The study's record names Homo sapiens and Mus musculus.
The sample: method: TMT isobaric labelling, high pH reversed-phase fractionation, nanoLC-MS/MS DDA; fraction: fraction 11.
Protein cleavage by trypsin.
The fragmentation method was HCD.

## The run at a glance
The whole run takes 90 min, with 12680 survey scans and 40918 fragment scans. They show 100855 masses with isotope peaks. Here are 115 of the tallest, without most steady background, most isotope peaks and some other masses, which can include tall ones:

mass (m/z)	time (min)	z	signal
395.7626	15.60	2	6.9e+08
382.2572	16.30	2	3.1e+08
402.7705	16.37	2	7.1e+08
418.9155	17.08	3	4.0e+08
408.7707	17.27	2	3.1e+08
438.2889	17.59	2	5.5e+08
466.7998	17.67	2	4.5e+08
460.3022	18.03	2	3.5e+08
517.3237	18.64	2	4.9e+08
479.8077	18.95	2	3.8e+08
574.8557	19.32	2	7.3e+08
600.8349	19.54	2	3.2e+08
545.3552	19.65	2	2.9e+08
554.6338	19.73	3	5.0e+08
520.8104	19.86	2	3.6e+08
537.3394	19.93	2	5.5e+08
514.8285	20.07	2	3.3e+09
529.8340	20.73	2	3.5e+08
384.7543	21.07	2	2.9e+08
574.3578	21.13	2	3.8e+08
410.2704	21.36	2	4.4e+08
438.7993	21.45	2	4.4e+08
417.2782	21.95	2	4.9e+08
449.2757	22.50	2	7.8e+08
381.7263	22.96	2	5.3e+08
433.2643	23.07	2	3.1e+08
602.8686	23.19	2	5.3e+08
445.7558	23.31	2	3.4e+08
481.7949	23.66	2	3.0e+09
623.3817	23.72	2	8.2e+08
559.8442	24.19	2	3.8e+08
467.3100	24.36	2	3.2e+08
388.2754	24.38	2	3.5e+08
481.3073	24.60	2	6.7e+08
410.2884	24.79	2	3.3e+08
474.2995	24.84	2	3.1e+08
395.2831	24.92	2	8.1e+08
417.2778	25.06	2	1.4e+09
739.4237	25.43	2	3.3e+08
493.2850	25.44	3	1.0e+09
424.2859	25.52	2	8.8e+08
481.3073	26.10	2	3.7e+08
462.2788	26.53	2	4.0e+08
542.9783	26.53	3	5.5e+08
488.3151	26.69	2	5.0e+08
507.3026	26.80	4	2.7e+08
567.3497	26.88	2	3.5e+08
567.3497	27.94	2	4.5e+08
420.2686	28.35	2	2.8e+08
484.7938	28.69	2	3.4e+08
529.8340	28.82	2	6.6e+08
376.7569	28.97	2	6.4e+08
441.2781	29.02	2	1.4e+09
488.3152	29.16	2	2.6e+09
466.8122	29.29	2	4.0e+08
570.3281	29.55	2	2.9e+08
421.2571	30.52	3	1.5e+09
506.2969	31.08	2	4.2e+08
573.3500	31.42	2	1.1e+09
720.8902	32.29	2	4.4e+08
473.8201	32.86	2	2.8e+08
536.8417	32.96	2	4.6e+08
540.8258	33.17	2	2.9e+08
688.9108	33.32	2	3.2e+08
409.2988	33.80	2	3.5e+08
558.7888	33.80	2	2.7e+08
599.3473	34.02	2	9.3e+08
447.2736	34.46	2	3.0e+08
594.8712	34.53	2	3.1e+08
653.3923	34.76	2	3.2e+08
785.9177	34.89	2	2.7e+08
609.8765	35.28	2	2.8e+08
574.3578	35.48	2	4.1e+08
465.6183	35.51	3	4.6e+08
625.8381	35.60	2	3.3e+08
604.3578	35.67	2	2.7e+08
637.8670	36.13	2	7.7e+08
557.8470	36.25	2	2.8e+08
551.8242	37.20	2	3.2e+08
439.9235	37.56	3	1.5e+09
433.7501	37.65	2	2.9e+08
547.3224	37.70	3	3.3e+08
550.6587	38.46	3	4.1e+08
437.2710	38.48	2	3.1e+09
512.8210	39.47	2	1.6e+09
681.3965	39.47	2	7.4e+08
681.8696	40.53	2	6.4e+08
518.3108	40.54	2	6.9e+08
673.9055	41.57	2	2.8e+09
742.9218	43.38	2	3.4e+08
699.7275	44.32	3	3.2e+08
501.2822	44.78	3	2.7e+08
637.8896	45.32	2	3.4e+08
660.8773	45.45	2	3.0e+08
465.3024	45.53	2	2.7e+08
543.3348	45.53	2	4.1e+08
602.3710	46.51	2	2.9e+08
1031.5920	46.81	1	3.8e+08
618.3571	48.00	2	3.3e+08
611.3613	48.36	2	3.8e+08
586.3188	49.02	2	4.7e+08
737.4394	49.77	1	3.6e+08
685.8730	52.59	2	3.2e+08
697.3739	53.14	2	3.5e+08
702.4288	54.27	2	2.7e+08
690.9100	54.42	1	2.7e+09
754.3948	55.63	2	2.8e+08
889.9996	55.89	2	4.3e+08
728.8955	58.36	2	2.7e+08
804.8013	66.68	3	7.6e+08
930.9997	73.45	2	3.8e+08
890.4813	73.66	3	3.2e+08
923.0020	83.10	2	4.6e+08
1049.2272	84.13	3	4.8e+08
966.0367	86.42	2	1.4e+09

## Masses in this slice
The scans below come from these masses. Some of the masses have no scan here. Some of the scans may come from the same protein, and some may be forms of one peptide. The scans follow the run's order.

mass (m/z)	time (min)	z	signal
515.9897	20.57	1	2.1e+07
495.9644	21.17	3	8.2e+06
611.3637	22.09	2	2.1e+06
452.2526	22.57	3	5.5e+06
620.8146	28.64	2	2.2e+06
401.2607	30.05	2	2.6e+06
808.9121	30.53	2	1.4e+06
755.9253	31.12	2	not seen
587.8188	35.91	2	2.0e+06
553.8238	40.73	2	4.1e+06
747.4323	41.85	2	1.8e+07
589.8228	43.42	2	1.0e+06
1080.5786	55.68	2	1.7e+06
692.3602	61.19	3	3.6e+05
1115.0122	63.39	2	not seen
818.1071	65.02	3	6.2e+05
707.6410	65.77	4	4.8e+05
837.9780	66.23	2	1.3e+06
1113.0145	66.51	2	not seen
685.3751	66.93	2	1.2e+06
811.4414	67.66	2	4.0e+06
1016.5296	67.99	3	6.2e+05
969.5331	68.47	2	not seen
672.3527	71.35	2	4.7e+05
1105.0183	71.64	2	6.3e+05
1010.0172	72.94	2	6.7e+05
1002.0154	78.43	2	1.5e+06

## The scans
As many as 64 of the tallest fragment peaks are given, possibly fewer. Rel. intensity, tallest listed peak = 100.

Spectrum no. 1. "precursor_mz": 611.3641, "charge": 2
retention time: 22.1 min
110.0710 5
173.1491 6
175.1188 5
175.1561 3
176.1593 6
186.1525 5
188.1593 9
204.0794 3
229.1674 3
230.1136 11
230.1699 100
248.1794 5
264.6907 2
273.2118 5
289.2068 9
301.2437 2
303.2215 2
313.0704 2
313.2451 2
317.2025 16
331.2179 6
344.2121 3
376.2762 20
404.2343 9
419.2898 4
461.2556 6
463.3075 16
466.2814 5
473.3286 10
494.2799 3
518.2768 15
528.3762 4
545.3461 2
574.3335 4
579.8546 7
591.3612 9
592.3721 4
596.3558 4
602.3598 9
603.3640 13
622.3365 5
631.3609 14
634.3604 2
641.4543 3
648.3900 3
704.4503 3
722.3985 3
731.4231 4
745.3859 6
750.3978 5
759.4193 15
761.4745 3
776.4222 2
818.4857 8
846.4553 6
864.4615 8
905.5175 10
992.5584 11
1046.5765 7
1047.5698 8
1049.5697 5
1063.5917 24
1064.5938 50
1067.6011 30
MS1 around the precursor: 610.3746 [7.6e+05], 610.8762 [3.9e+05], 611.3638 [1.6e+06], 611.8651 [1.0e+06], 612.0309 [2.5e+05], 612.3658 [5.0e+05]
Sequence: (+229.16)-SSGGLQSK(+229.16)
Match probability: 99%
Annotated peaks: 376.2762 -> y1, 463.3075 -> y2, 591.3612 -> y3, 704.4503 -> y4, 761.4745 -> y5, 818.4857 -> y6, 905.5175 -> y7, 317.2025 -> b1, 404.2343 -> b2, 461.2556 -> b3, 518.2768 -> b4, 631.3609 -> b5, 759.4193 -> b6, 846.4553 -> b7, 574.3335 -> y3-NH3, 344.2121 -> y4-NH3^2, 289.2068 -> a1, 603.3640 -> a5, 731.4231 -> a6, 602.3598 -> p-H2O^2, 230.1699 -> whole tag

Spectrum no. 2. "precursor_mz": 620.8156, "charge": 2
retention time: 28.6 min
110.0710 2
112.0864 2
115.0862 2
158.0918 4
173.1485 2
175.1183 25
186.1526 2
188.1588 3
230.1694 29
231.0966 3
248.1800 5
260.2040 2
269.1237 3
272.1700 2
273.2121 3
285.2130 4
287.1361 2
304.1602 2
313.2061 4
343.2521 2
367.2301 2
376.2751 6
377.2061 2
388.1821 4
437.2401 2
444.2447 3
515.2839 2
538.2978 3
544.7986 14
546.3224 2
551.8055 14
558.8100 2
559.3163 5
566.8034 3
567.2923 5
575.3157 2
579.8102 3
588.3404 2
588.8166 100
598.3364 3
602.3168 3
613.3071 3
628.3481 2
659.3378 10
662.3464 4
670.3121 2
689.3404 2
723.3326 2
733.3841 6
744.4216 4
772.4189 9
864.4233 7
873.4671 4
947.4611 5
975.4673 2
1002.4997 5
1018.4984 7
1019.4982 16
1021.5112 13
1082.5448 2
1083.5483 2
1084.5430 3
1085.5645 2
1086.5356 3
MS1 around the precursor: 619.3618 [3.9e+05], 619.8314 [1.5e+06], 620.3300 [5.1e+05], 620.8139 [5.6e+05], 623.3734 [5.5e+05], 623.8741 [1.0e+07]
Sequence: (+229.16)-M(+15.99)MASGLTER
Match probability: 99%
Annotated peaks: 175.1183 -> y1, 304.1602 -> y2, 575.3157 -> y5, 662.3464 -> y6, 733.3841 -> y7, 864.4233 -> y8, 377.2061 -> b1, 723.3326 -> b5, 158.0918 -> y1-NH3, 287.1361 -> y2-NH3, 388.1821 -> y3-NH3, 444.2447 -> b2-CH4SO, 515.2839 -> b3-CH4SO, 602.3168 -> b4-CH4SO, 659.3378 -> b5-CH4SO, 772.4189 -> b6-CH4SO, 873.4671 -> b7-CH4SO, 588.8166 -> p-CH4SO^2, 112.0864 -> R-NH3 immonium, 230.1694 -> whole tag

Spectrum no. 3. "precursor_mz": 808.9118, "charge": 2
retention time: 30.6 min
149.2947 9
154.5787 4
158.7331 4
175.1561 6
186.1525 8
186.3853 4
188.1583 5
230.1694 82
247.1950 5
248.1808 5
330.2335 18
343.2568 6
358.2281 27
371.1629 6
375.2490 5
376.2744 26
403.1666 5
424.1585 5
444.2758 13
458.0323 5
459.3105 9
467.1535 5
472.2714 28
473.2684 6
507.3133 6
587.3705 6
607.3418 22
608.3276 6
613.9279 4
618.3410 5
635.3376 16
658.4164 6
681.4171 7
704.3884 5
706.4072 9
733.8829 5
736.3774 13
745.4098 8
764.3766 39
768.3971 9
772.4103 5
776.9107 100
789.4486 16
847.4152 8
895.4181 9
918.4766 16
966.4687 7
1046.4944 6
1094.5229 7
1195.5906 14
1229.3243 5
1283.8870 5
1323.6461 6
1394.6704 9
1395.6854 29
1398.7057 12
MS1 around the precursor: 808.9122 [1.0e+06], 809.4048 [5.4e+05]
Sequence: (+229.16)-QNYEM(+15.99)AQMK(+229.16)
Match probability: 70%
Also possible: (+229.16)-QNYEMAQM(+15.99)K(+229.16) (30%)
Annotated peaks (first sequence): 376.2744 -> y1, 507.3133 -> y2, 706.4072 -> y4, 358.2281 -> b1, 472.2714 -> b2, 635.3376 -> b3, 764.3766 -> b4, 618.3410 -> y3-NH3, 789.4486 -> y5-CH4SO, 1195.5906 -> y8-CH4SO, 847.4152 -> b5-CH4SO, 330.2335 -> a1, 444.2758 -> a2, 607.3418 -> a3, 736.3774 -> a4, 776.9107 -> p-CH4SO^2, 230.1694 -> whole tag

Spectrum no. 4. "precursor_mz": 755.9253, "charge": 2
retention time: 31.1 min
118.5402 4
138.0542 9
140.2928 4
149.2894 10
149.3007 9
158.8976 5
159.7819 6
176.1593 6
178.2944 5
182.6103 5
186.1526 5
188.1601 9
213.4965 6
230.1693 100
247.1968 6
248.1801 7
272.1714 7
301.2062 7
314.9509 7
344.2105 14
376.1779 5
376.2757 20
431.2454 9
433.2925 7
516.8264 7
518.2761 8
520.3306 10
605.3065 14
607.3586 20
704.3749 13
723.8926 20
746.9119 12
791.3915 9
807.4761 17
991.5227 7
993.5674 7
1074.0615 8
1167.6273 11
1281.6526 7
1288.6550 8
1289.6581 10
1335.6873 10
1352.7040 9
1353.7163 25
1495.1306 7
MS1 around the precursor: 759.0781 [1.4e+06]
Sequence: (+229.16)-NSSSVSLSSGK(+229.16)
Match probability: 99%
Annotated peaks: 376.2757 -> y1, 433.2925 -> y2, 520.3306 -> y3, 607.3586 -> y4, 807.4761 -> y6, 993.5674 -> y8, 1167.6273 -> y10, 344.2105 -> b1, 431.2454 -> b2, 518.2761 -> b3, 605.3065 -> b4, 704.3749 -> b5, 991.5227 -> b8, 746.9119 -> p-H2O^2, 230.1693 -> whole tag

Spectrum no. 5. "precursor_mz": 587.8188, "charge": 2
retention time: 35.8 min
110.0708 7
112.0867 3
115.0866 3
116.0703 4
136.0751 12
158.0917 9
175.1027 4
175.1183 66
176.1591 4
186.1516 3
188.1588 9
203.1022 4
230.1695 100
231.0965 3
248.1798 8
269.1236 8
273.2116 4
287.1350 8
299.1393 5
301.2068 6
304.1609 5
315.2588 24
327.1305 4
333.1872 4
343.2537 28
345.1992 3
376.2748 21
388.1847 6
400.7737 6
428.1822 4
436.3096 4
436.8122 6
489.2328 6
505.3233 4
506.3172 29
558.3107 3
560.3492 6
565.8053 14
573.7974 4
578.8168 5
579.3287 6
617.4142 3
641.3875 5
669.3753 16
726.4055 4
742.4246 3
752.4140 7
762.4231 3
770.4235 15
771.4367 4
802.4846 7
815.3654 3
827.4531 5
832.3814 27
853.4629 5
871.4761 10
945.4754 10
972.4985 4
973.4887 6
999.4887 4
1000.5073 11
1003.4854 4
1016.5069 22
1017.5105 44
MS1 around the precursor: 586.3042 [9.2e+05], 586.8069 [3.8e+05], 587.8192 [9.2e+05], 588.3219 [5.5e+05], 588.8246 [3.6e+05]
Sequence: (+229.16)-IYYTTER
Match probability: 95%
Annotated peaks: 175.1183 -> y1, 304.1609 -> y2, 832.3814 -> y6, 343.2537 -> b1, 506.3172 -> b2, 669.3753 -> b3, 770.4235 -> b4, 871.4761 -> b5, 1000.5073 -> b6, 158.0917 -> y1-NH3, 287.1350 -> y2-NH3, 388.1847 -> y3-NH3, 489.2328 -> y4-NH3, 752.4140 -> b4-H2O, 853.4629 -> b5-H2O, 315.2588 -> a1, 641.3875 -> a3, 578.8168 -> p-H2O^2, 203.1022 -> TT internal, 231.0965 -> TE internal, 299.1393 -> YY-CO internal, 327.1305 -> YY internal, 428.1822 -> YYT internal, 112.0867 -> R-NH3 immonium, 136.0751 -> Y immonium, 230.1695 -> whole tag

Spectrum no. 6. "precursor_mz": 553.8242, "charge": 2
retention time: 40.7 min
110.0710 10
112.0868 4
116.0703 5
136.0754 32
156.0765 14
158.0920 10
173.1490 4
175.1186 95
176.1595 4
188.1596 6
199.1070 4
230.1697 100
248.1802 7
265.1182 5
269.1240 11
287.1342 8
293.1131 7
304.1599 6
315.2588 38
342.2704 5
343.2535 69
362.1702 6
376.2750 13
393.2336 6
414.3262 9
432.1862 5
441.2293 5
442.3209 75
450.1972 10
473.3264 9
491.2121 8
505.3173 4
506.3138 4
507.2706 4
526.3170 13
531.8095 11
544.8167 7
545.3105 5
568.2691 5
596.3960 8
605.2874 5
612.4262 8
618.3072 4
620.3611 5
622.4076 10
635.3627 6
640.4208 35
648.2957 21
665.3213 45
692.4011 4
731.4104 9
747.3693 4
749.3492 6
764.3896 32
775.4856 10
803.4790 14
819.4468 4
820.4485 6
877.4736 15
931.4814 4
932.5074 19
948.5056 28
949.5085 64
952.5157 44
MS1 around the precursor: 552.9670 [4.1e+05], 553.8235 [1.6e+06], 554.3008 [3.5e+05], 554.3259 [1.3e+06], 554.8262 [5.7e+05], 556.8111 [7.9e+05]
Sequence: (+229.16)-IVPTYER
Match probability: 99%
Annotated peaks: 175.1186 -> y1, 304.1599 -> y2, 568.2691 -> y4, 665.3213 -> y5, 764.3896 -> y6, 343.2535 -> b1, 442.3209 -> b2, 640.4208 -> b4, 803.4790 -> b5, 158.0920 -> y1-NH3, 287.1342 -> y2-NH3, 450.1972 -> y3-NH3, 648.2957 -> y5-NH3, 747.3693 -> y6-NH3, 622.4076 -> b4-H2O, 315.2588 -> a1, 414.3262 -> a2, 612.4262 -> a4, 775.4856 -> a5, 544.8167 -> p-H2O^2, 545.3105 -> p-NH3^2, 199.1070 -> PT internal, 265.1182 -> TY internal, 293.1131 -> YE internal, 362.1702 -> PTY internal, 491.2121 -> PTYE internal, 112.0868 -> R-NH3 immonium, 136.0754 -> Y immonium, 230.1697 -> whole tag

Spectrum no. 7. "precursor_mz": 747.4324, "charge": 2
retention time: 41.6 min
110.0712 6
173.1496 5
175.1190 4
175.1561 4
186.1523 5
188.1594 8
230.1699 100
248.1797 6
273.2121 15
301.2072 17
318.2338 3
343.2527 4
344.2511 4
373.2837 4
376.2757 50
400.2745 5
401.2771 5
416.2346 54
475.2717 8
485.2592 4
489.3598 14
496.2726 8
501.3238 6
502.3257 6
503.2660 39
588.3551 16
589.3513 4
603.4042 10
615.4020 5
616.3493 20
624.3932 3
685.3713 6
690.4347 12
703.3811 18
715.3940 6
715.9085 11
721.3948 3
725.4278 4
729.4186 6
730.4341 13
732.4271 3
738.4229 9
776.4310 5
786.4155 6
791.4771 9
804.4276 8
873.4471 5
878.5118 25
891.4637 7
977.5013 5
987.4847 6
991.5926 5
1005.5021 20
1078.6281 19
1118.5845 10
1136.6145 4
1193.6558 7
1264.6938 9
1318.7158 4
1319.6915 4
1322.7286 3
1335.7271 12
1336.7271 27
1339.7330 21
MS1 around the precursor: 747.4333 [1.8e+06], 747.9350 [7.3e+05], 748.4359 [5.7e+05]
Sequence: (+229.16)-ADSISTSNIK(+229.16)
Match probability: 99%
Annotated peaks: 376.2757 -> y1, 489.3598 -> y2, 603.4042 -> y3, 690.4347 -> y4, 791.4771 -> y5, 878.5118 -> y6, 991.5926 -> y7, 1078.6281 -> y8, 1193.6558 -> y9, 301.2072 -> b1, 416.2346 -> b2, 503.2660 -> b3, 616.3493 -> b4, 703.3811 -> b5, 804.4276 -> b6, 891.4637 -> b7, 1005.5021 -> b8, 1118.5845 -> b9, 485.2592 -> b3-H2O, 685.3713 -> b5-H2O, 786.4155 -> b6-H2O, 873.4471 -> b7-H2O, 987.4847 -> b8-H2O, 273.2121 -> a1, 475.2717 -> a3, 588.3551 -> a4, 776.4310 -> a6, 738.4229 -> p-H2O^2, 230.1699 -> whole tag

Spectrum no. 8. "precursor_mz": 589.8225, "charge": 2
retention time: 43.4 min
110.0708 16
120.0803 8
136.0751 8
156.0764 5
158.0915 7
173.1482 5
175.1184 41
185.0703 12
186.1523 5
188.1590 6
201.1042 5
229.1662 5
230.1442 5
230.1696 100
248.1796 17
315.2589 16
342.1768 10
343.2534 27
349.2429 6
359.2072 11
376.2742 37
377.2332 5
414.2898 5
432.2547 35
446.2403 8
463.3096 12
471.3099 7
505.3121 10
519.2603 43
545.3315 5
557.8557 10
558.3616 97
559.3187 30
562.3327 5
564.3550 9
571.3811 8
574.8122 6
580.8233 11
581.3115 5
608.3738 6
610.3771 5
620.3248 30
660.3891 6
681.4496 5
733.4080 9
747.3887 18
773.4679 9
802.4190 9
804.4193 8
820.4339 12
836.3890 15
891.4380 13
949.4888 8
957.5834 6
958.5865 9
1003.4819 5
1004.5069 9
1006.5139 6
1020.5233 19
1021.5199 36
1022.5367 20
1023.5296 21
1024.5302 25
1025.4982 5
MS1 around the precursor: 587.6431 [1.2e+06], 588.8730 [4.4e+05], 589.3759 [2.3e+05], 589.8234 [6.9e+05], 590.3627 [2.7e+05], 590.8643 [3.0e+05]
Sequence: (+229.16)-FQDLSPSR
Match probability: 95%
Annotated peaks: 175.1184 -> y1, 359.2072 -> y3, 446.2403 -> y4, 559.3187 -> y5, 802.4190 -> y7, 377.2332 -> b1, 620.3248 -> b3, 733.4080 -> b4, 820.4339 -> b5, 1004.5069 -> b7, 158.0915 -> y1-NH3, 342.1768 -> y3-NH3, 349.2429 -> a1, 580.8233 -> p-H2O^2, 581.3115 -> p-NH3^2, 120.0803 -> F immonium, 230.1696 -> whole tag

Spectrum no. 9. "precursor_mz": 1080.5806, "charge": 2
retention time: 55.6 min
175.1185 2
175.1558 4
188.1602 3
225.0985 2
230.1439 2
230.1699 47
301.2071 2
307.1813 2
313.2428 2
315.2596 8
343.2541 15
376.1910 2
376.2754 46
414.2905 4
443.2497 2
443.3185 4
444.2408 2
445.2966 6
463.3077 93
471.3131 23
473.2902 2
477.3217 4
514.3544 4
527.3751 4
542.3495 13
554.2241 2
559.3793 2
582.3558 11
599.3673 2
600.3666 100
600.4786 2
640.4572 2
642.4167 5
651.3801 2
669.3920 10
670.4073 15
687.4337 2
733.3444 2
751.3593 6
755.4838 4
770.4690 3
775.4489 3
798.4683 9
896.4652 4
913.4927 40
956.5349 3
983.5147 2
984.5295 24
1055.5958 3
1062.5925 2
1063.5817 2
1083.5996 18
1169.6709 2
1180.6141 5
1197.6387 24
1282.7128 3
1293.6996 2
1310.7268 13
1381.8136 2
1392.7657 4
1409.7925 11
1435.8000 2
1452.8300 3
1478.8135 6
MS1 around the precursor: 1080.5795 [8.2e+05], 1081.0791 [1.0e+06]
Sequence: (+229.16)-LQAQQDAVNTVC(+57.02)HSK(+229.16) picked at isotope +3
Match probability: 99%
Annotated peaks: 376.2754 -> y1, 463.3077 -> y2, 600.3666 -> y3, 343.2541 -> b1, 471.3131 -> b2, 542.3495 -> b3, 670.4073 -> b4, 798.4683 -> b5, 913.4927 -> b6, 984.5295 -> b7, 1083.5996 -> b8, 1197.6387 -> b9, 445.2966 -> y2-H2O, 582.3558 -> y3-H2O, 896.4652 -> b6-NH3, 1180.6141 -> b9-NH3, 315.2596 -> a1, 443.3185 -> a2, 514.3544 -> a3, 642.4167 -> a4, 770.4690 -> a5, 956.5349 -> a7, 225.0985 -> HS internal, 230.1699 -> whole tag

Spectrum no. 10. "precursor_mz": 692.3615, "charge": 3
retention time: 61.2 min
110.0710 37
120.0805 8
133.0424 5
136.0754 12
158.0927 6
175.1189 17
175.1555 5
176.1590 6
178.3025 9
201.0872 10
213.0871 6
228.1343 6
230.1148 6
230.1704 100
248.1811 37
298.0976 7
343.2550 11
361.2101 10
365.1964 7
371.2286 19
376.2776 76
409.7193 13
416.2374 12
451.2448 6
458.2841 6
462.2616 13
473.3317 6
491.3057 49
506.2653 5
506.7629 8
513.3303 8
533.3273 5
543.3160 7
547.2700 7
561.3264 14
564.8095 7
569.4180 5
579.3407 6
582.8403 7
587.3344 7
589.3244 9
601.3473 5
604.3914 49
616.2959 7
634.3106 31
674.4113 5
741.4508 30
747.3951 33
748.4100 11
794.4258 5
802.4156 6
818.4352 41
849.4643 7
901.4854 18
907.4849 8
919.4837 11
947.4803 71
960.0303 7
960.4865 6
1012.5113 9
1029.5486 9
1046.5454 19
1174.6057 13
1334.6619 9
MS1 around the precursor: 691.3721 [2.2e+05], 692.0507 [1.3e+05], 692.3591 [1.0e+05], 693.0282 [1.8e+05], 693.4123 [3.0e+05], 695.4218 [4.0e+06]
Sequence: (+229.16)-GEMSLAEVQC(+57.02)HLDK(+229.16)
Match probability: 99%
Annotated peaks: 376.2776 -> y1, 491.3057 -> y2, 604.3914 -> y3, 741.4508 -> y4, 371.2286 -> y4^2, 901.4854 -> y5, 451.2448 -> y5^2, 1029.5486 -> y6, 564.8095 -> y7^2, 416.2374 -> b2, 634.3106 -> b4, 747.3951 -> b5, 818.4352 -> b6, 947.4803 -> b7, 1046.5454 -> b8, 1174.6057 -> b9, 1012.5113 -> y6-NH3, 506.2653 -> y6-H2O^2, 506.7629 -> y6-NH3^2, 616.2959 -> b4-H2O, 919.4837 -> a7, 201.0872 -> AE internal, 228.1343 -> VQ internal, 298.0976 -> C(+57.02)H internal, 110.0710 -> H immonium, 133.0424 -> C(cam) immonium, 230.1704 -> whole tag

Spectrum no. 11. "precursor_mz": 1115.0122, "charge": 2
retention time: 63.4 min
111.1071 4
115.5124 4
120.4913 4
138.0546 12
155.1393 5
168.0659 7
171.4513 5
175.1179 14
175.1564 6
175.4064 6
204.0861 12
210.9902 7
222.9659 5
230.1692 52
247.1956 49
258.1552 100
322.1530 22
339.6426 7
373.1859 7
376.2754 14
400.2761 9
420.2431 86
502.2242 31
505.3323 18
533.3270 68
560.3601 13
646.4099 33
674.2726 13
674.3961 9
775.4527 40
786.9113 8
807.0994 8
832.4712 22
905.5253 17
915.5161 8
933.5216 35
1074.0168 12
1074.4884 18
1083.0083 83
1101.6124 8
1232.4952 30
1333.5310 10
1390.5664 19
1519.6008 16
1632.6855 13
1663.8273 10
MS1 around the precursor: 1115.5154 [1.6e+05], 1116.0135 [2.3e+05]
Sequence: (+229.16)-W(+3.99)LLEGTPSSASEGDEDM(+15.99)R
Match probability: 90%
Annotated peaks: 175.1179 -> y1, 322.1530 -> y2, 420.2431 -> b1, 533.3270 -> b2, 646.4099 -> b3, 775.4527 -> b4, 832.4712 -> b5, 933.5216 -> b6, 258.1552 -> y2-CH4SO, 502.2242 -> y4-CH4SO, 674.2726 -> y6-CH4SO, 1232.4952 -> y12-CH4SO, 1390.5664 -> y14-CH4SO, 1519.6008 -> y15-CH4SO, 1632.6855 -> y16-CH4SO, 915.5161 -> b6-H2O, 505.3323 -> a2, 905.5253 -> a6, 1083.0083 -> p-CH4SO^2, 230.1692 -> whole tag

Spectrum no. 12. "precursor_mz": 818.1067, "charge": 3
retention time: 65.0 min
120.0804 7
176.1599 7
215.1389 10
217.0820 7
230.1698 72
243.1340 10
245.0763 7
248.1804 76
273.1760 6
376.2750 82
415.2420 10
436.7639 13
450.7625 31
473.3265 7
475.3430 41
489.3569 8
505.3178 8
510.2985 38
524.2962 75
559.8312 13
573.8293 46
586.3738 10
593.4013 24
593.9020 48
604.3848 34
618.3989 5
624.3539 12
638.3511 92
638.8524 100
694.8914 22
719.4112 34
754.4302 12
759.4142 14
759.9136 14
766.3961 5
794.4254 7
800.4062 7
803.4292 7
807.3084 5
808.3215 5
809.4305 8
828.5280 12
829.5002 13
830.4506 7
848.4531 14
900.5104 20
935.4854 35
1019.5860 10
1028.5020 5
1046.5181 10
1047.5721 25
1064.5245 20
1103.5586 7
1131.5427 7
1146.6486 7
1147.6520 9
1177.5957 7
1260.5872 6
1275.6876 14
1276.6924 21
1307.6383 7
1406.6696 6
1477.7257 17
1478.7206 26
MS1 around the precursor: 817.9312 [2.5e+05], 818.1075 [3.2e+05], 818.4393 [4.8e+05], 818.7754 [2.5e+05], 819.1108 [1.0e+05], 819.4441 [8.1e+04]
Sequence: (+229.16)-GRM(+15.99)GSSLVIEISEEEVN(+0.98)K(+229.16)
Match probability: 50%
Also possible: (+229.16)-GRM(+15.99)GSSLVIEIESEEVN(+0.98)K(+229.16) (15%); (+229.16)-GRM(+15.99)GSSLIVEISEEEVN(+0.98)K(+229.16) (5%)
Annotated peaks (first sequence): 376.2750 -> y1, 719.4112 -> y4, 848.4531 -> y5, 1064.5245 -> y7, 759.9136 -> y11^2, 1146.6486 -> b9, 573.8293 -> b9^2, 1275.6876 -> b10, 638.3511 -> b10^2, 694.8914 -> b11^2, 830.4506 -> y5-H2O, 1046.5181 -> y7-H2O, 794.4254 -> b13-NH3^2, 230.1698 -> whole tag, 638.8524 -> b10^2 iso1, 1147.6520 -> b9 iso1, 1276.6924 -> b10 iso1

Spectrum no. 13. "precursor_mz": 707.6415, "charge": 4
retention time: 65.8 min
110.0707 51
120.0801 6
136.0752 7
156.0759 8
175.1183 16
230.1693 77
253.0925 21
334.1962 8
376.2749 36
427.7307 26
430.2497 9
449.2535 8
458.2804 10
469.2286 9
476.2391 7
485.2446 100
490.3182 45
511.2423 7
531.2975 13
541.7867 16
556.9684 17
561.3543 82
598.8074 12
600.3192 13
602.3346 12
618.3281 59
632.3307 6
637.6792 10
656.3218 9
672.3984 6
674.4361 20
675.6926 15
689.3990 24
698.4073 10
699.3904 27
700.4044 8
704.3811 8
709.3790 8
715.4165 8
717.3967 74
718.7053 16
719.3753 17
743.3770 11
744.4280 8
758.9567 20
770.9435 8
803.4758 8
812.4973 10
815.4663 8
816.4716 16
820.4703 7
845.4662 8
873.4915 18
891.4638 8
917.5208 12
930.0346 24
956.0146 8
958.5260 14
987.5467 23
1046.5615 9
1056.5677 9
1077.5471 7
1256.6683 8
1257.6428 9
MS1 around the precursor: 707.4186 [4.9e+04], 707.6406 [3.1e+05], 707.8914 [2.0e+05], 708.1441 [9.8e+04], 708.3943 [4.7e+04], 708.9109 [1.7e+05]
Sequence: (+229.16)-EATSVHDLNDK(+229.16)LENEIANK(+229.16)
Match probability: 99%
Annotated peaks: 376.2749 -> y1, 490.3182 -> y2, 561.3543 -> y3, 674.4361 -> y4, 803.4758 -> y5, 917.5208 -> y6, 1046.5615 -> y7, 758.9567 -> y9^2, 816.4716 -> y10^2, 873.4915 -> y11^2, 930.0346 -> y12^2, 987.5467 -> y13^2, 704.3811 -> y14^3, 430.2497 -> b2, 531.2975 -> b3, 618.3281 -> b4, 717.3967 -> b5, 427.7307 -> b6^2, 485.2446 -> b7^2, 541.7867 -> b8^2, 598.8074 -> b9^2, 656.3218 -> b10^2, 556.9684 -> b11^3, 956.0146 -> b13^2, 637.6792 -> b13^3, 675.6926 -> b14^3, 1077.5471 -> b15^2, 718.7053 -> b15^3, 600.3192 -> b4-H2O, 699.3904 -> b5-H2O, 476.2391 -> b7-H2O^2, 689.3990 -> a5, 253.0925 -> HD internal, 715.4165 -> DK(+229.16)LE internal, 110.0707 -> H immonium, 230.1693 -> whole tag

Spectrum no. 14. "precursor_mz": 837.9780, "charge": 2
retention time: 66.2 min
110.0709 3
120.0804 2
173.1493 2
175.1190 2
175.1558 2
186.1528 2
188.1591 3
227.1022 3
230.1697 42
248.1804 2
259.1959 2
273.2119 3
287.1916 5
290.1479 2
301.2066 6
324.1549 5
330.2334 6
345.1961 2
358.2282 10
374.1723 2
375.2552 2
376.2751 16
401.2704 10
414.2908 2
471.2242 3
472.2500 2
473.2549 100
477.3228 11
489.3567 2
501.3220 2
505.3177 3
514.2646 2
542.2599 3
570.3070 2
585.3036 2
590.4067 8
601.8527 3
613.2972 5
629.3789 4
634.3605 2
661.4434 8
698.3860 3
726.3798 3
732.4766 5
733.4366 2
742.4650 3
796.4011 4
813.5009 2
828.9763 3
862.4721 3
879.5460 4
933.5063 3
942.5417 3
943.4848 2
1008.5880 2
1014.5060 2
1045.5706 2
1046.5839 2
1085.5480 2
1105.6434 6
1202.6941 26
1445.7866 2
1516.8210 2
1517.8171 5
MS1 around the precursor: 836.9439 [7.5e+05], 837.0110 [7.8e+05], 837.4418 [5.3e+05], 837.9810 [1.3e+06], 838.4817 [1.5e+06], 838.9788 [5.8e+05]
Sequence: (+229.16)-GADPPEFAALTK(+229.16)
Match probability: 99%
Annotated peaks: 376.2751 -> y1, 477.3228 -> y2, 590.4067 -> y3, 661.4434 -> y4, 732.4766 -> y5, 879.5460 -> y6, 1008.5880 -> y7, 1105.6434 -> y8, 1202.6941 -> y9, 601.8527 -> y9^2, 287.1916 -> b1, 358.2282 -> b2, 473.2549 -> b3, 570.3070 -> b4, 796.4011 -> b6, 1014.5060 -> b8, 1085.5480 -> b9, 259.1959 -> a1, 330.2334 -> a2, 828.9763 -> p-H2O^2, 227.1022 -> PE internal, 290.1479 -> FAA internal, 324.1549 -> PPE internal, 374.1723 -> PEF internal, 471.2242 -> PPEF internal, 542.2599 -> PPEFA internal, 613.2972 -> PPEFAA internal, 120.0804 -> F immonium, 230.1697 -> whole tag

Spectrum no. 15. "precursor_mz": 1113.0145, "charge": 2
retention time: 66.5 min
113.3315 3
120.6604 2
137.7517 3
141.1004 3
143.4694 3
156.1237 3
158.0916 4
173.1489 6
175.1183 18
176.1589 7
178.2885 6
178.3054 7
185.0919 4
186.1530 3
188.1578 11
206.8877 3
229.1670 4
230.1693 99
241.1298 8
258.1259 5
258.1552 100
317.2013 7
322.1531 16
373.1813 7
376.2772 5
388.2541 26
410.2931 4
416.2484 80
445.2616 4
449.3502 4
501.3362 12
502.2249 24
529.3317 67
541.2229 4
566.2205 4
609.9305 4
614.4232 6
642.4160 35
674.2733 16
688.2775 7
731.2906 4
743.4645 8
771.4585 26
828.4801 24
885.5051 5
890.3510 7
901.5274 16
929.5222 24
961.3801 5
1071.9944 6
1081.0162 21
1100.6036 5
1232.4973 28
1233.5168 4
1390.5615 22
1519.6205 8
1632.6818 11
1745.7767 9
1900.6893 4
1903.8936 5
Compared with scan 11, the neutral mass is about 4.00 Da lighter. Recurring here: that scan's y1 and y2. Shifted by that mass: scan 11's b1 to 416.2484, b2 to 529.3317, b3 to 642.4160, b4 to 771.4585, b5 to 828.4801.
Sequence: (+229.16)-WLLEGTPSSASEGDEDM(+15.99)R
Match probability: 99%
Annotated peaks: 175.1183 -> y1, 322.1531 -> y2, 566.2205 -> y4, 416.2484 -> b1, 529.3317 -> b2, 642.4160 -> b3, 771.4585 -> b4, 828.4801 -> b5, 929.5222 -> b6, 158.0916 -> y1-NH3, 258.1552 -> y2-CH4SO, 373.1813 -> y3-CH4SO, 502.2249 -> y4-CH4SO, 674.2733 -> y6-CH4SO, 890.3510 -> y8-CH4SO, 961.3801 -> y9-CH4SO, 1232.4973 -> y12-CH4SO, 1390.5615 -> y14-CH4SO, 1745.7767 -> y17-CH4SO, 388.2541 -> a1, 501.3362 -> a2, 614.4232 -> a3, 743.4645 -> a4, 901.5274 -> a6, 1081.0162 -> p-CH4SO^2, 230.1693 -> whole tag

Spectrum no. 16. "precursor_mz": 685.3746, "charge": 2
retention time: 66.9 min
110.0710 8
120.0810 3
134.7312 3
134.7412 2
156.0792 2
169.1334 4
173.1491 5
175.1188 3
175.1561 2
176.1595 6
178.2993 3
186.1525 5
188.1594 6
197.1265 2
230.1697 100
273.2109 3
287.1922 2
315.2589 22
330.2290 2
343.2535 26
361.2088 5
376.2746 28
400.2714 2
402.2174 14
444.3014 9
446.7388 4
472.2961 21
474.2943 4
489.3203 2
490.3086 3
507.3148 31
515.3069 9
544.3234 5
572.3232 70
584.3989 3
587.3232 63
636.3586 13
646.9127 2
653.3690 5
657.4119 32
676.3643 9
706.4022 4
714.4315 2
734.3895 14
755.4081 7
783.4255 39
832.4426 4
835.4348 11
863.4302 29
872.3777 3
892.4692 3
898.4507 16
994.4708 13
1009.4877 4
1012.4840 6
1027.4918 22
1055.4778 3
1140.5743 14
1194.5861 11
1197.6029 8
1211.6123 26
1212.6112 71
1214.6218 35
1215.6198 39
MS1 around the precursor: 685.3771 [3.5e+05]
Sequence: (+229.16)-LEDFEMK(+229.16)
Match probability: 99%
Annotated peaks: 376.2746 -> y1, 507.3148 -> y2, 636.3586 -> y3, 783.4255 -> y4, 898.4507 -> y5, 1027.4918 -> y6, 343.2535 -> b1, 472.2961 -> b2, 587.3232 -> b3, 734.3895 -> b4, 863.4302 -> b5, 994.4708 -> b6, 1009.4877 -> y6-H2O, 315.2589 -> a1, 444.3014 -> a2, 835.4348 -> a5, 676.3643 -> p-H2O^2, 120.0810 -> F immonium, 230.1697 -> whole tag

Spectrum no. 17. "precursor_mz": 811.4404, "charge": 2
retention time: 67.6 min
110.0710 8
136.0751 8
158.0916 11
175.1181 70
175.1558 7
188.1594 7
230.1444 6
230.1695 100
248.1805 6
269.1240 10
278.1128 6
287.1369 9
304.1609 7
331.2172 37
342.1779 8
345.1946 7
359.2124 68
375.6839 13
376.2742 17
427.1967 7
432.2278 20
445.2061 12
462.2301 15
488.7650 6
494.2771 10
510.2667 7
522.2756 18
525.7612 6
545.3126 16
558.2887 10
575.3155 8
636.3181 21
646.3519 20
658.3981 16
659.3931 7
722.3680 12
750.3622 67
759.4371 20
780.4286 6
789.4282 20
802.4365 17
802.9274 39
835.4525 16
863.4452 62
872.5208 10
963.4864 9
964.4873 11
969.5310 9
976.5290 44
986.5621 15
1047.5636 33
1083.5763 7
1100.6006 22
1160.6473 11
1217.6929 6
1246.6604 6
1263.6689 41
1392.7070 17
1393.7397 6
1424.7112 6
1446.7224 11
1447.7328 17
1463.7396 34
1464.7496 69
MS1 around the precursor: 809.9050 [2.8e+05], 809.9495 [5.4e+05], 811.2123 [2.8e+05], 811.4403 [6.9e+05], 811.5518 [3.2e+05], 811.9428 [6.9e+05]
Sequence: (+229.16)-EYNNLLALGTER
Match probability: 99%
Annotated peaks: 175.1181 -> y1, 304.1609 -> y2, 462.2301 -> y4, 575.3155 -> y5, 646.3519 -> y6, 759.4371 -> y7, 872.5208 -> y8, 986.5621 -> y9, 1100.6006 -> y10, 1263.6689 -> y11, 359.2124 -> b1, 522.2756 -> b2, 636.3181 -> b3, 750.3622 -> b4, 863.4452 -> b5, 976.5290 -> b6, 1047.5636 -> b7, 1160.6473 -> b8, 158.0916 -> y1-NH3, 287.1369 -> y2-NH3, 445.2061 -> y4-NH3, 558.2887 -> y5-NH3, 969.5310 -> y9-NH3, 1083.5763 -> y10-NH3, 331.2172 -> a1, 494.2771 -> a2, 722.3680 -> a4, 835.4525 -> a5, 802.4365 -> p-H2O^2, 802.9274 -> p-NH3^2, 278.1128 -> YN internal, 342.1779 -> NNL internal, 136.0751 -> Y immonium, 230.1695 -> whole tag

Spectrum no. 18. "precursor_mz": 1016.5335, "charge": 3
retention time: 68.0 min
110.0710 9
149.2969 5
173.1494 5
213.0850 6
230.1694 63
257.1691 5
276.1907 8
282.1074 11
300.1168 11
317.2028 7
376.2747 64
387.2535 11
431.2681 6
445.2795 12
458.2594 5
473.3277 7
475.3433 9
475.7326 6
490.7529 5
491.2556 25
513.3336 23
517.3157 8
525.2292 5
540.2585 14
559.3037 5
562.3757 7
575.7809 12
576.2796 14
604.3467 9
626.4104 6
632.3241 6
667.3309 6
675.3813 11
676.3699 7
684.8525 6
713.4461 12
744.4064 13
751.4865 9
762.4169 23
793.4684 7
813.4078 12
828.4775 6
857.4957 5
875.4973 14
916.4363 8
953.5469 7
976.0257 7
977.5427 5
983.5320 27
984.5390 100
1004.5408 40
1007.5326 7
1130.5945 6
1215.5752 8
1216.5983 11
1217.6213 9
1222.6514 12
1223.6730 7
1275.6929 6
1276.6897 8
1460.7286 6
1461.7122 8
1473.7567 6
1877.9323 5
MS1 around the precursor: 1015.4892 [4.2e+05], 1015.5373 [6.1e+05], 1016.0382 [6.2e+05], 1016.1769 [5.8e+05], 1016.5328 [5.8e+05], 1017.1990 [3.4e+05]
Sequence: (+229.16)-SSLSASLEPDSLGLGSANSSQDSLHK(+229.16) picked at isotope +2
Match probability: 98%
Annotated peaks: 376.2747 -> y1, 513.3336 -> y2, 257.1691 -> y2^2, 626.4104 -> y3, 713.4461 -> y4, 828.4775 -> y5, 1130.5945 -> y8, 317.2028 -> b1, 517.3157 -> b3, 604.3467 -> b4, 675.3813 -> b5, 762.4169 -> b6, 875.4973 -> b7, 1004.5408 -> b8, 1473.7567 -> b13, 744.4064 -> b6-H2O, 857.4957 -> b7-H2O, 282.1074 -> PDS-H2O internal, 300.1168 -> PDS internal, 110.0710 -> H immonium, 230.1694 -> whole tag

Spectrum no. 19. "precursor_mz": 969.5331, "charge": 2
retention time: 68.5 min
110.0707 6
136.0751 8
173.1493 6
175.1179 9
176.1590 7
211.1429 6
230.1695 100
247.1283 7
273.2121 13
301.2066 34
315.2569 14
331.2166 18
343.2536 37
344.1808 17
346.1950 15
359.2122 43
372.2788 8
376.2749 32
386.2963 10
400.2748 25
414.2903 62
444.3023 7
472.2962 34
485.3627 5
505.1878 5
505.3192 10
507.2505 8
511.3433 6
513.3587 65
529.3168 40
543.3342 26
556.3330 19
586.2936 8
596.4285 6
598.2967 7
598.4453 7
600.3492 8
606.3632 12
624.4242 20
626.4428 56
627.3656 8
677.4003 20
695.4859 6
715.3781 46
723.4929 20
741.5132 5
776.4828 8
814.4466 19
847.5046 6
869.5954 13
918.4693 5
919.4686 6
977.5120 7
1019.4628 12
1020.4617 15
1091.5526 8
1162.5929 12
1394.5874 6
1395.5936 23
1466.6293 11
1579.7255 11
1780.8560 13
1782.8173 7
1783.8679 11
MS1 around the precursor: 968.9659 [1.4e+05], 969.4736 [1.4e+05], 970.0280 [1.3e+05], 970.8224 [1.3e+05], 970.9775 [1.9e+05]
Sequence: (+229.16)-ALDADVYNAVATEK(+229.16)
Match probability: 99%
Annotated peaks: 376.2749 -> y1, 505.3192 -> y2, 606.3632 -> y3, 677.4003 -> y4, 847.5046 -> y6, 301.2066 -> b1, 414.2903 -> b2, 529.3168 -> b3, 600.3492 -> b4, 715.3781 -> b5, 814.4466 -> b6, 977.5120 -> b7, 1091.5526 -> b8, 1162.5929 -> b9, 273.2121 -> a1, 386.2963 -> a2, 136.0751 -> Y immonium, 230.1695 -> whole tag

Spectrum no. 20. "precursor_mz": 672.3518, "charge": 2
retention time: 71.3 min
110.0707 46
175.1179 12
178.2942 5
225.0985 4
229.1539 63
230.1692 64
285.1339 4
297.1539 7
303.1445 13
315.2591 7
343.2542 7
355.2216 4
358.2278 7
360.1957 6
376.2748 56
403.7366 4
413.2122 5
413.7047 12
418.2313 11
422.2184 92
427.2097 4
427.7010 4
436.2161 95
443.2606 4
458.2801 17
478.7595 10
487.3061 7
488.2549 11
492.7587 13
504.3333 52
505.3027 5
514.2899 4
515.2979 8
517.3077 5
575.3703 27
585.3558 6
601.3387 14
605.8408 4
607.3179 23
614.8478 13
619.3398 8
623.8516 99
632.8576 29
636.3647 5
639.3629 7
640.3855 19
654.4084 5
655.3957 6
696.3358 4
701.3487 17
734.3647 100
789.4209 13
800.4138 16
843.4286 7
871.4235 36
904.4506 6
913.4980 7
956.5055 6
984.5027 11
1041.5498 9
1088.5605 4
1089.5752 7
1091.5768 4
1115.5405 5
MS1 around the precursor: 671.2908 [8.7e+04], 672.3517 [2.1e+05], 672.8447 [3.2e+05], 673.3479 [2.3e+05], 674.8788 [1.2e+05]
Sequence: (+229.16)-QFNDHLMPL
Match probability: 98%
Annotated peaks: 229.1539 -> y2, 360.1957 -> y3, 358.2278 -> b1, 505.3027 -> b2, 619.3398 -> b3, 734.3647 -> b4, 871.4235 -> b5, 436.2161 -> b5^2, 984.5027 -> b6, 492.7587 -> b6^2, 1115.5405 -> b7, 427.2097 -> b5-H2O^2, 427.7010 -> b5-NH3^2, 843.4286 -> a5, 110.0707 -> H immonium, 230.1692 -> whole tag

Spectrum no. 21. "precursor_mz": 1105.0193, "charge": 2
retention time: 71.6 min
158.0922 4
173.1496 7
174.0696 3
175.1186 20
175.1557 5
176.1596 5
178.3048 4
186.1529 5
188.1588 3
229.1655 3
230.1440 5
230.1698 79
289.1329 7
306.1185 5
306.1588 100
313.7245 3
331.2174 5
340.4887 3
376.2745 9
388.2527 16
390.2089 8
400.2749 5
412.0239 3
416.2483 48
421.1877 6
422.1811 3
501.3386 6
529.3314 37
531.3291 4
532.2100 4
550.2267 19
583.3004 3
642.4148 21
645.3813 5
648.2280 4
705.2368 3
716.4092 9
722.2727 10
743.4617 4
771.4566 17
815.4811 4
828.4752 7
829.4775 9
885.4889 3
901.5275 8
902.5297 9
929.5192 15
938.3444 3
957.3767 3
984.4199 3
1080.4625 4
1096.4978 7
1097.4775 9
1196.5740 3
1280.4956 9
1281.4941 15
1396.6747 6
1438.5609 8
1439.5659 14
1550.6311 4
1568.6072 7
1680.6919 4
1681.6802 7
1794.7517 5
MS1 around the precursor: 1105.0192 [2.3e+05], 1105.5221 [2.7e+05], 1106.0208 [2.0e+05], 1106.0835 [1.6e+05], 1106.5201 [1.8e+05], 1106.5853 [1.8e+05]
Relative to scan 15, this peptide measures about 15.99 Da lighter. Shared peaks include that scan's b1, b2, b3, b4, b5, b6 and y1. Shifted by that mass: that scan's y2 to 306.1588, y4 to 550.2267.
Sequence: (+229.16)-WLLEGTPSSASEGDEDMR
Match probability: 99%
Annotated peaks: 175.1186 -> y1, 306.1588 -> y2, 421.1877 -> y3, 550.2267 -> y4, 722.2727 -> y6, 938.3444 -> y8, 1280.4956 -> y12, 1438.5609 -> y14, 1680.6919 -> y16, 416.2483 -> b1, 529.3314 -> b2, 642.4148 -> b3, 771.4566 -> b4, 828.4752 -> b5, 929.5192 -> b6, 158.0922 -> y1-NH3, 289.1329 -> y2-NH3, 532.2100 -> y4-H2O, 648.2280 -> y5-NH3, 705.2368 -> y6-NH3, 388.2527 -> a1, 501.3386 -> a2, 743.4617 -> a4, 901.5275 -> a6, 1096.4978 -> p-NH3^2, 230.1698 -> whole tag, 902.5297 -> a6 iso1, 1439.5659 -> y14 iso1

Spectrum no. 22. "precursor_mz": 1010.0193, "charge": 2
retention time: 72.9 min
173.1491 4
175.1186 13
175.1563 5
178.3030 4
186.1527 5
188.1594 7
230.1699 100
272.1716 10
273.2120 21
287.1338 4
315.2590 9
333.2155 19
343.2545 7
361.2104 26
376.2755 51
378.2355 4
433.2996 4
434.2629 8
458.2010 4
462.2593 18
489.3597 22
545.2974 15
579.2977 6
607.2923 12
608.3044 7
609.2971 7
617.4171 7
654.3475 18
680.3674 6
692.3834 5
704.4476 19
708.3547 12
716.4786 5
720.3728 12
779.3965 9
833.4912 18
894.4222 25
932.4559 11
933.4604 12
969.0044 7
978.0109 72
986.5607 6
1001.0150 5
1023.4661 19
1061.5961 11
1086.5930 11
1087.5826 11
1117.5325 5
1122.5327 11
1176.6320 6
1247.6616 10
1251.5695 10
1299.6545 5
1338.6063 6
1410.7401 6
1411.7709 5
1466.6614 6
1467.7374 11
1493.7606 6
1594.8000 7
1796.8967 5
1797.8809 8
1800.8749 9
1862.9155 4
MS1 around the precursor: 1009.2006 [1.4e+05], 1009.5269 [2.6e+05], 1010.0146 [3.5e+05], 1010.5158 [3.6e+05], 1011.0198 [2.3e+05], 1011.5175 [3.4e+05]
Sequence: (+229.16)-MTM(+15.99)YADEVESQLK(+229.16)
Match probability: 90%
Annotated peaks: 376.2755 -> y1, 489.3597 -> y2, 617.4171 -> y3, 704.4476 -> y4, 833.4912 -> y5, 1061.5961 -> y7, 1176.6320 -> y8, 1247.6616 -> y9, 1410.7401 -> y10, 779.3965 -> y11^2, 361.2104 -> b1, 462.2593 -> b2, 609.2971 -> b3, 1493.7606 -> y11-CH4SO, 545.2974 -> b3-CH4SO, 708.3547 -> b4-CH4SO, 894.4222 -> b6-CH4SO, 1023.4661 -> b7-CH4SO, 1122.5327 -> b8-CH4SO, 1251.5695 -> b9-CH4SO, 1338.6063 -> b10-CH4SO, 1466.6614 -> b11-CH4SO, 333.2155 -> a1, 434.2629 -> a2, 978.0109 -> p-CH4SO^2, 1001.0150 -> p-H2O^2, 230.1699 -> whole tag

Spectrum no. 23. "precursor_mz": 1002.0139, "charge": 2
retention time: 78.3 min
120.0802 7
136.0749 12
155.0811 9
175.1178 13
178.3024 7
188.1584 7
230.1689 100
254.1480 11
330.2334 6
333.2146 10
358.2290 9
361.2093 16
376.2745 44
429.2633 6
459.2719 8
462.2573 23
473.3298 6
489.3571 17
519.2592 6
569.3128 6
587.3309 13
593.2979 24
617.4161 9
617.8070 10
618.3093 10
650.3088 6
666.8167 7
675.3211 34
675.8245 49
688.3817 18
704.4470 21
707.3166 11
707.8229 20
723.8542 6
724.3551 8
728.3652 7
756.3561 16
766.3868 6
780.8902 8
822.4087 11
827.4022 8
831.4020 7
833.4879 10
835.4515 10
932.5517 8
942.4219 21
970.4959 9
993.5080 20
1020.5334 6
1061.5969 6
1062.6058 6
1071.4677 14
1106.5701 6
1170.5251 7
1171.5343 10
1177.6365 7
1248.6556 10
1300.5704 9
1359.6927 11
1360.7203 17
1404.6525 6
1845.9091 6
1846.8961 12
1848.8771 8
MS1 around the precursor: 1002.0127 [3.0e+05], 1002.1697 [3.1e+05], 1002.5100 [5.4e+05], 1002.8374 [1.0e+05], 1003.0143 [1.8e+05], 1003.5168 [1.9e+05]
Against scan 22, the neutral mass is about 16.01 Da lighter. Shared peaks include that scan's b1, b2, y1, y2, y3, y4, y5 and y7. Moved by the same mass: scan 22's b3 to 593.2979.
Sequence: (+229.16)-MTMYADEVESQLK(+229.16)
Match probability: 99%
Annotated peaks: 376.2745 -> y1, 489.3571 -> y2, 617.4161 -> y3, 704.4470 -> y4, 833.4879 -> y5, 932.5517 -> y6, 1061.5969 -> y7, 361.2093 -> b1, 462.2573 -> b2, 593.2979 -> b3, 756.3561 -> b4, 827.4022 -> b5, 942.4219 -> b6, 1071.4677 -> b7, 1170.5251 -> b8, 333.2146 -> a1, 728.3652 -> a4, 993.5080 -> p-NH3^2, 136.0749 -> Y immonium, 230.1689 -> whole tag, 1062.6058 -> y7 iso1, 1171.5343 -> b8 iso1

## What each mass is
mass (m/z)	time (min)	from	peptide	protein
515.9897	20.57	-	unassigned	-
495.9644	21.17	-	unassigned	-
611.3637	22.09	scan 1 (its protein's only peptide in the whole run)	(+229.16)-SSGGLQSK(+229.16)	Papolg (rests on one peptide)
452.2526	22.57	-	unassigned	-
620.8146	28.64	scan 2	(+229.16)-M(+15.99)MASGLTER	Abcf2
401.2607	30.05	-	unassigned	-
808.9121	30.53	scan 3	(+229.16)-QNYEM(+15.99)AQMK(+229.16) (site uncertain)	Ppfia2
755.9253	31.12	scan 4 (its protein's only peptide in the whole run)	(+229.16)-NSSSVSLSSGK(+229.16)	Slain1 (rests on one peptide)
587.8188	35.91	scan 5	(+229.16)-IYYTTER	Itpr1
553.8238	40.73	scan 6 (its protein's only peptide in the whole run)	(+229.16)-IVPTYER	Stoml1 (rests on one peptide)
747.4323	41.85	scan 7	(+229.16)-ADSISTSNIK(+229.16)	Ncbp3
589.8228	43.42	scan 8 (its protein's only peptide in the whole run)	(+229.16)-FQDLSPSR	Cdk5rap2 (rests on one peptide)
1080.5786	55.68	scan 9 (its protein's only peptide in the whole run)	(+229.16)-LQAQQDAVNTVC(+57.02)HSK(+229.16) picked at isotope +3	PIPSL (rests on one peptide)
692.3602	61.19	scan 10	(+229.16)-GEMSLAEVQC(+57.02)HLDK(+229.16)	Itpr1
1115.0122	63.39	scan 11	(+229.16)-W(+3.99)LLEGTPSSASEGDEDM(+15.99)R	Palm
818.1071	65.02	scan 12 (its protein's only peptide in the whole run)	(+229.16)-GRM(+15.99)GSSLVIEISEEEVN(+0.98)K(+229.16) (only a guess)	SMC4, if the peptide is right (rests on one peptide)
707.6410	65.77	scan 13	(+229.16)-EATSVHDLNDK(+229.16)LENEIANK(+229.16)	a variant or close relative of Ppfia2
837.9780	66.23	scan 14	(+229.16)-GADPPEFAALTK(+229.16)	Ppfia2
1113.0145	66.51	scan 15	(+229.16)-WLLEGTPSSASEGDEDM(+15.99)R	Palm
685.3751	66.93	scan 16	(+229.16)-LEDFEMK(+229.16)	Abcf2
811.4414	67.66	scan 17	(+229.16)-EYNNLLALGTER	Ppfia2
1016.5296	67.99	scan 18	(+229.16)-SSLSASLEPDSLGLGSANSSQDSLHK(+229.16) picked at isotope +2	Ppfia2
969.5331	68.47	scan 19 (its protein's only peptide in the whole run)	(+229.16)-ALDADVYNAVATEK(+229.16)	Rlig1 (rests on one peptide)
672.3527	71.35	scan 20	(+229.16)-QFNDHLMPL	Exoc5
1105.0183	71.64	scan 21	(+229.16)-WLLEGTPSSASEGDEDMR	Palm
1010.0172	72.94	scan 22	(+229.16)-MTM(+15.99)YADEVESQLK(+229.16)	Ncbp3
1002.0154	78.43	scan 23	(+229.16)-MTMYADEVESQLK(+229.16)	Ncbp3

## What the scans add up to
- Scans 2 and 16: 2 peptides of ATP-binding cassette sub-family F member 2 (Abcf2, Q99LE6). These scans cover residues 65-71 and 371-379 of its 628 residues.
- Scans 3, 13, 14, 17 and 18: 5 peptides of Liprin-alpha-2 (Ppfia2, Q8BSS9) or of its close relatives.
- Scans 5 and 10: 2 peptides of Inositol 1,4,5-trisphosphate-gated calcium channel ITPR1 (Itpr1, P11881). These scans cover residues 1787-1800 and 2226-2232 of its 2749 residues.
- Scans 7, 22 and 23: 2 peptides of Nuclear cap-binding protein subunit 3 (Ncbp3, Q8BZR9). These scans cover residues 417-429 and 437-446 of its 615 residues.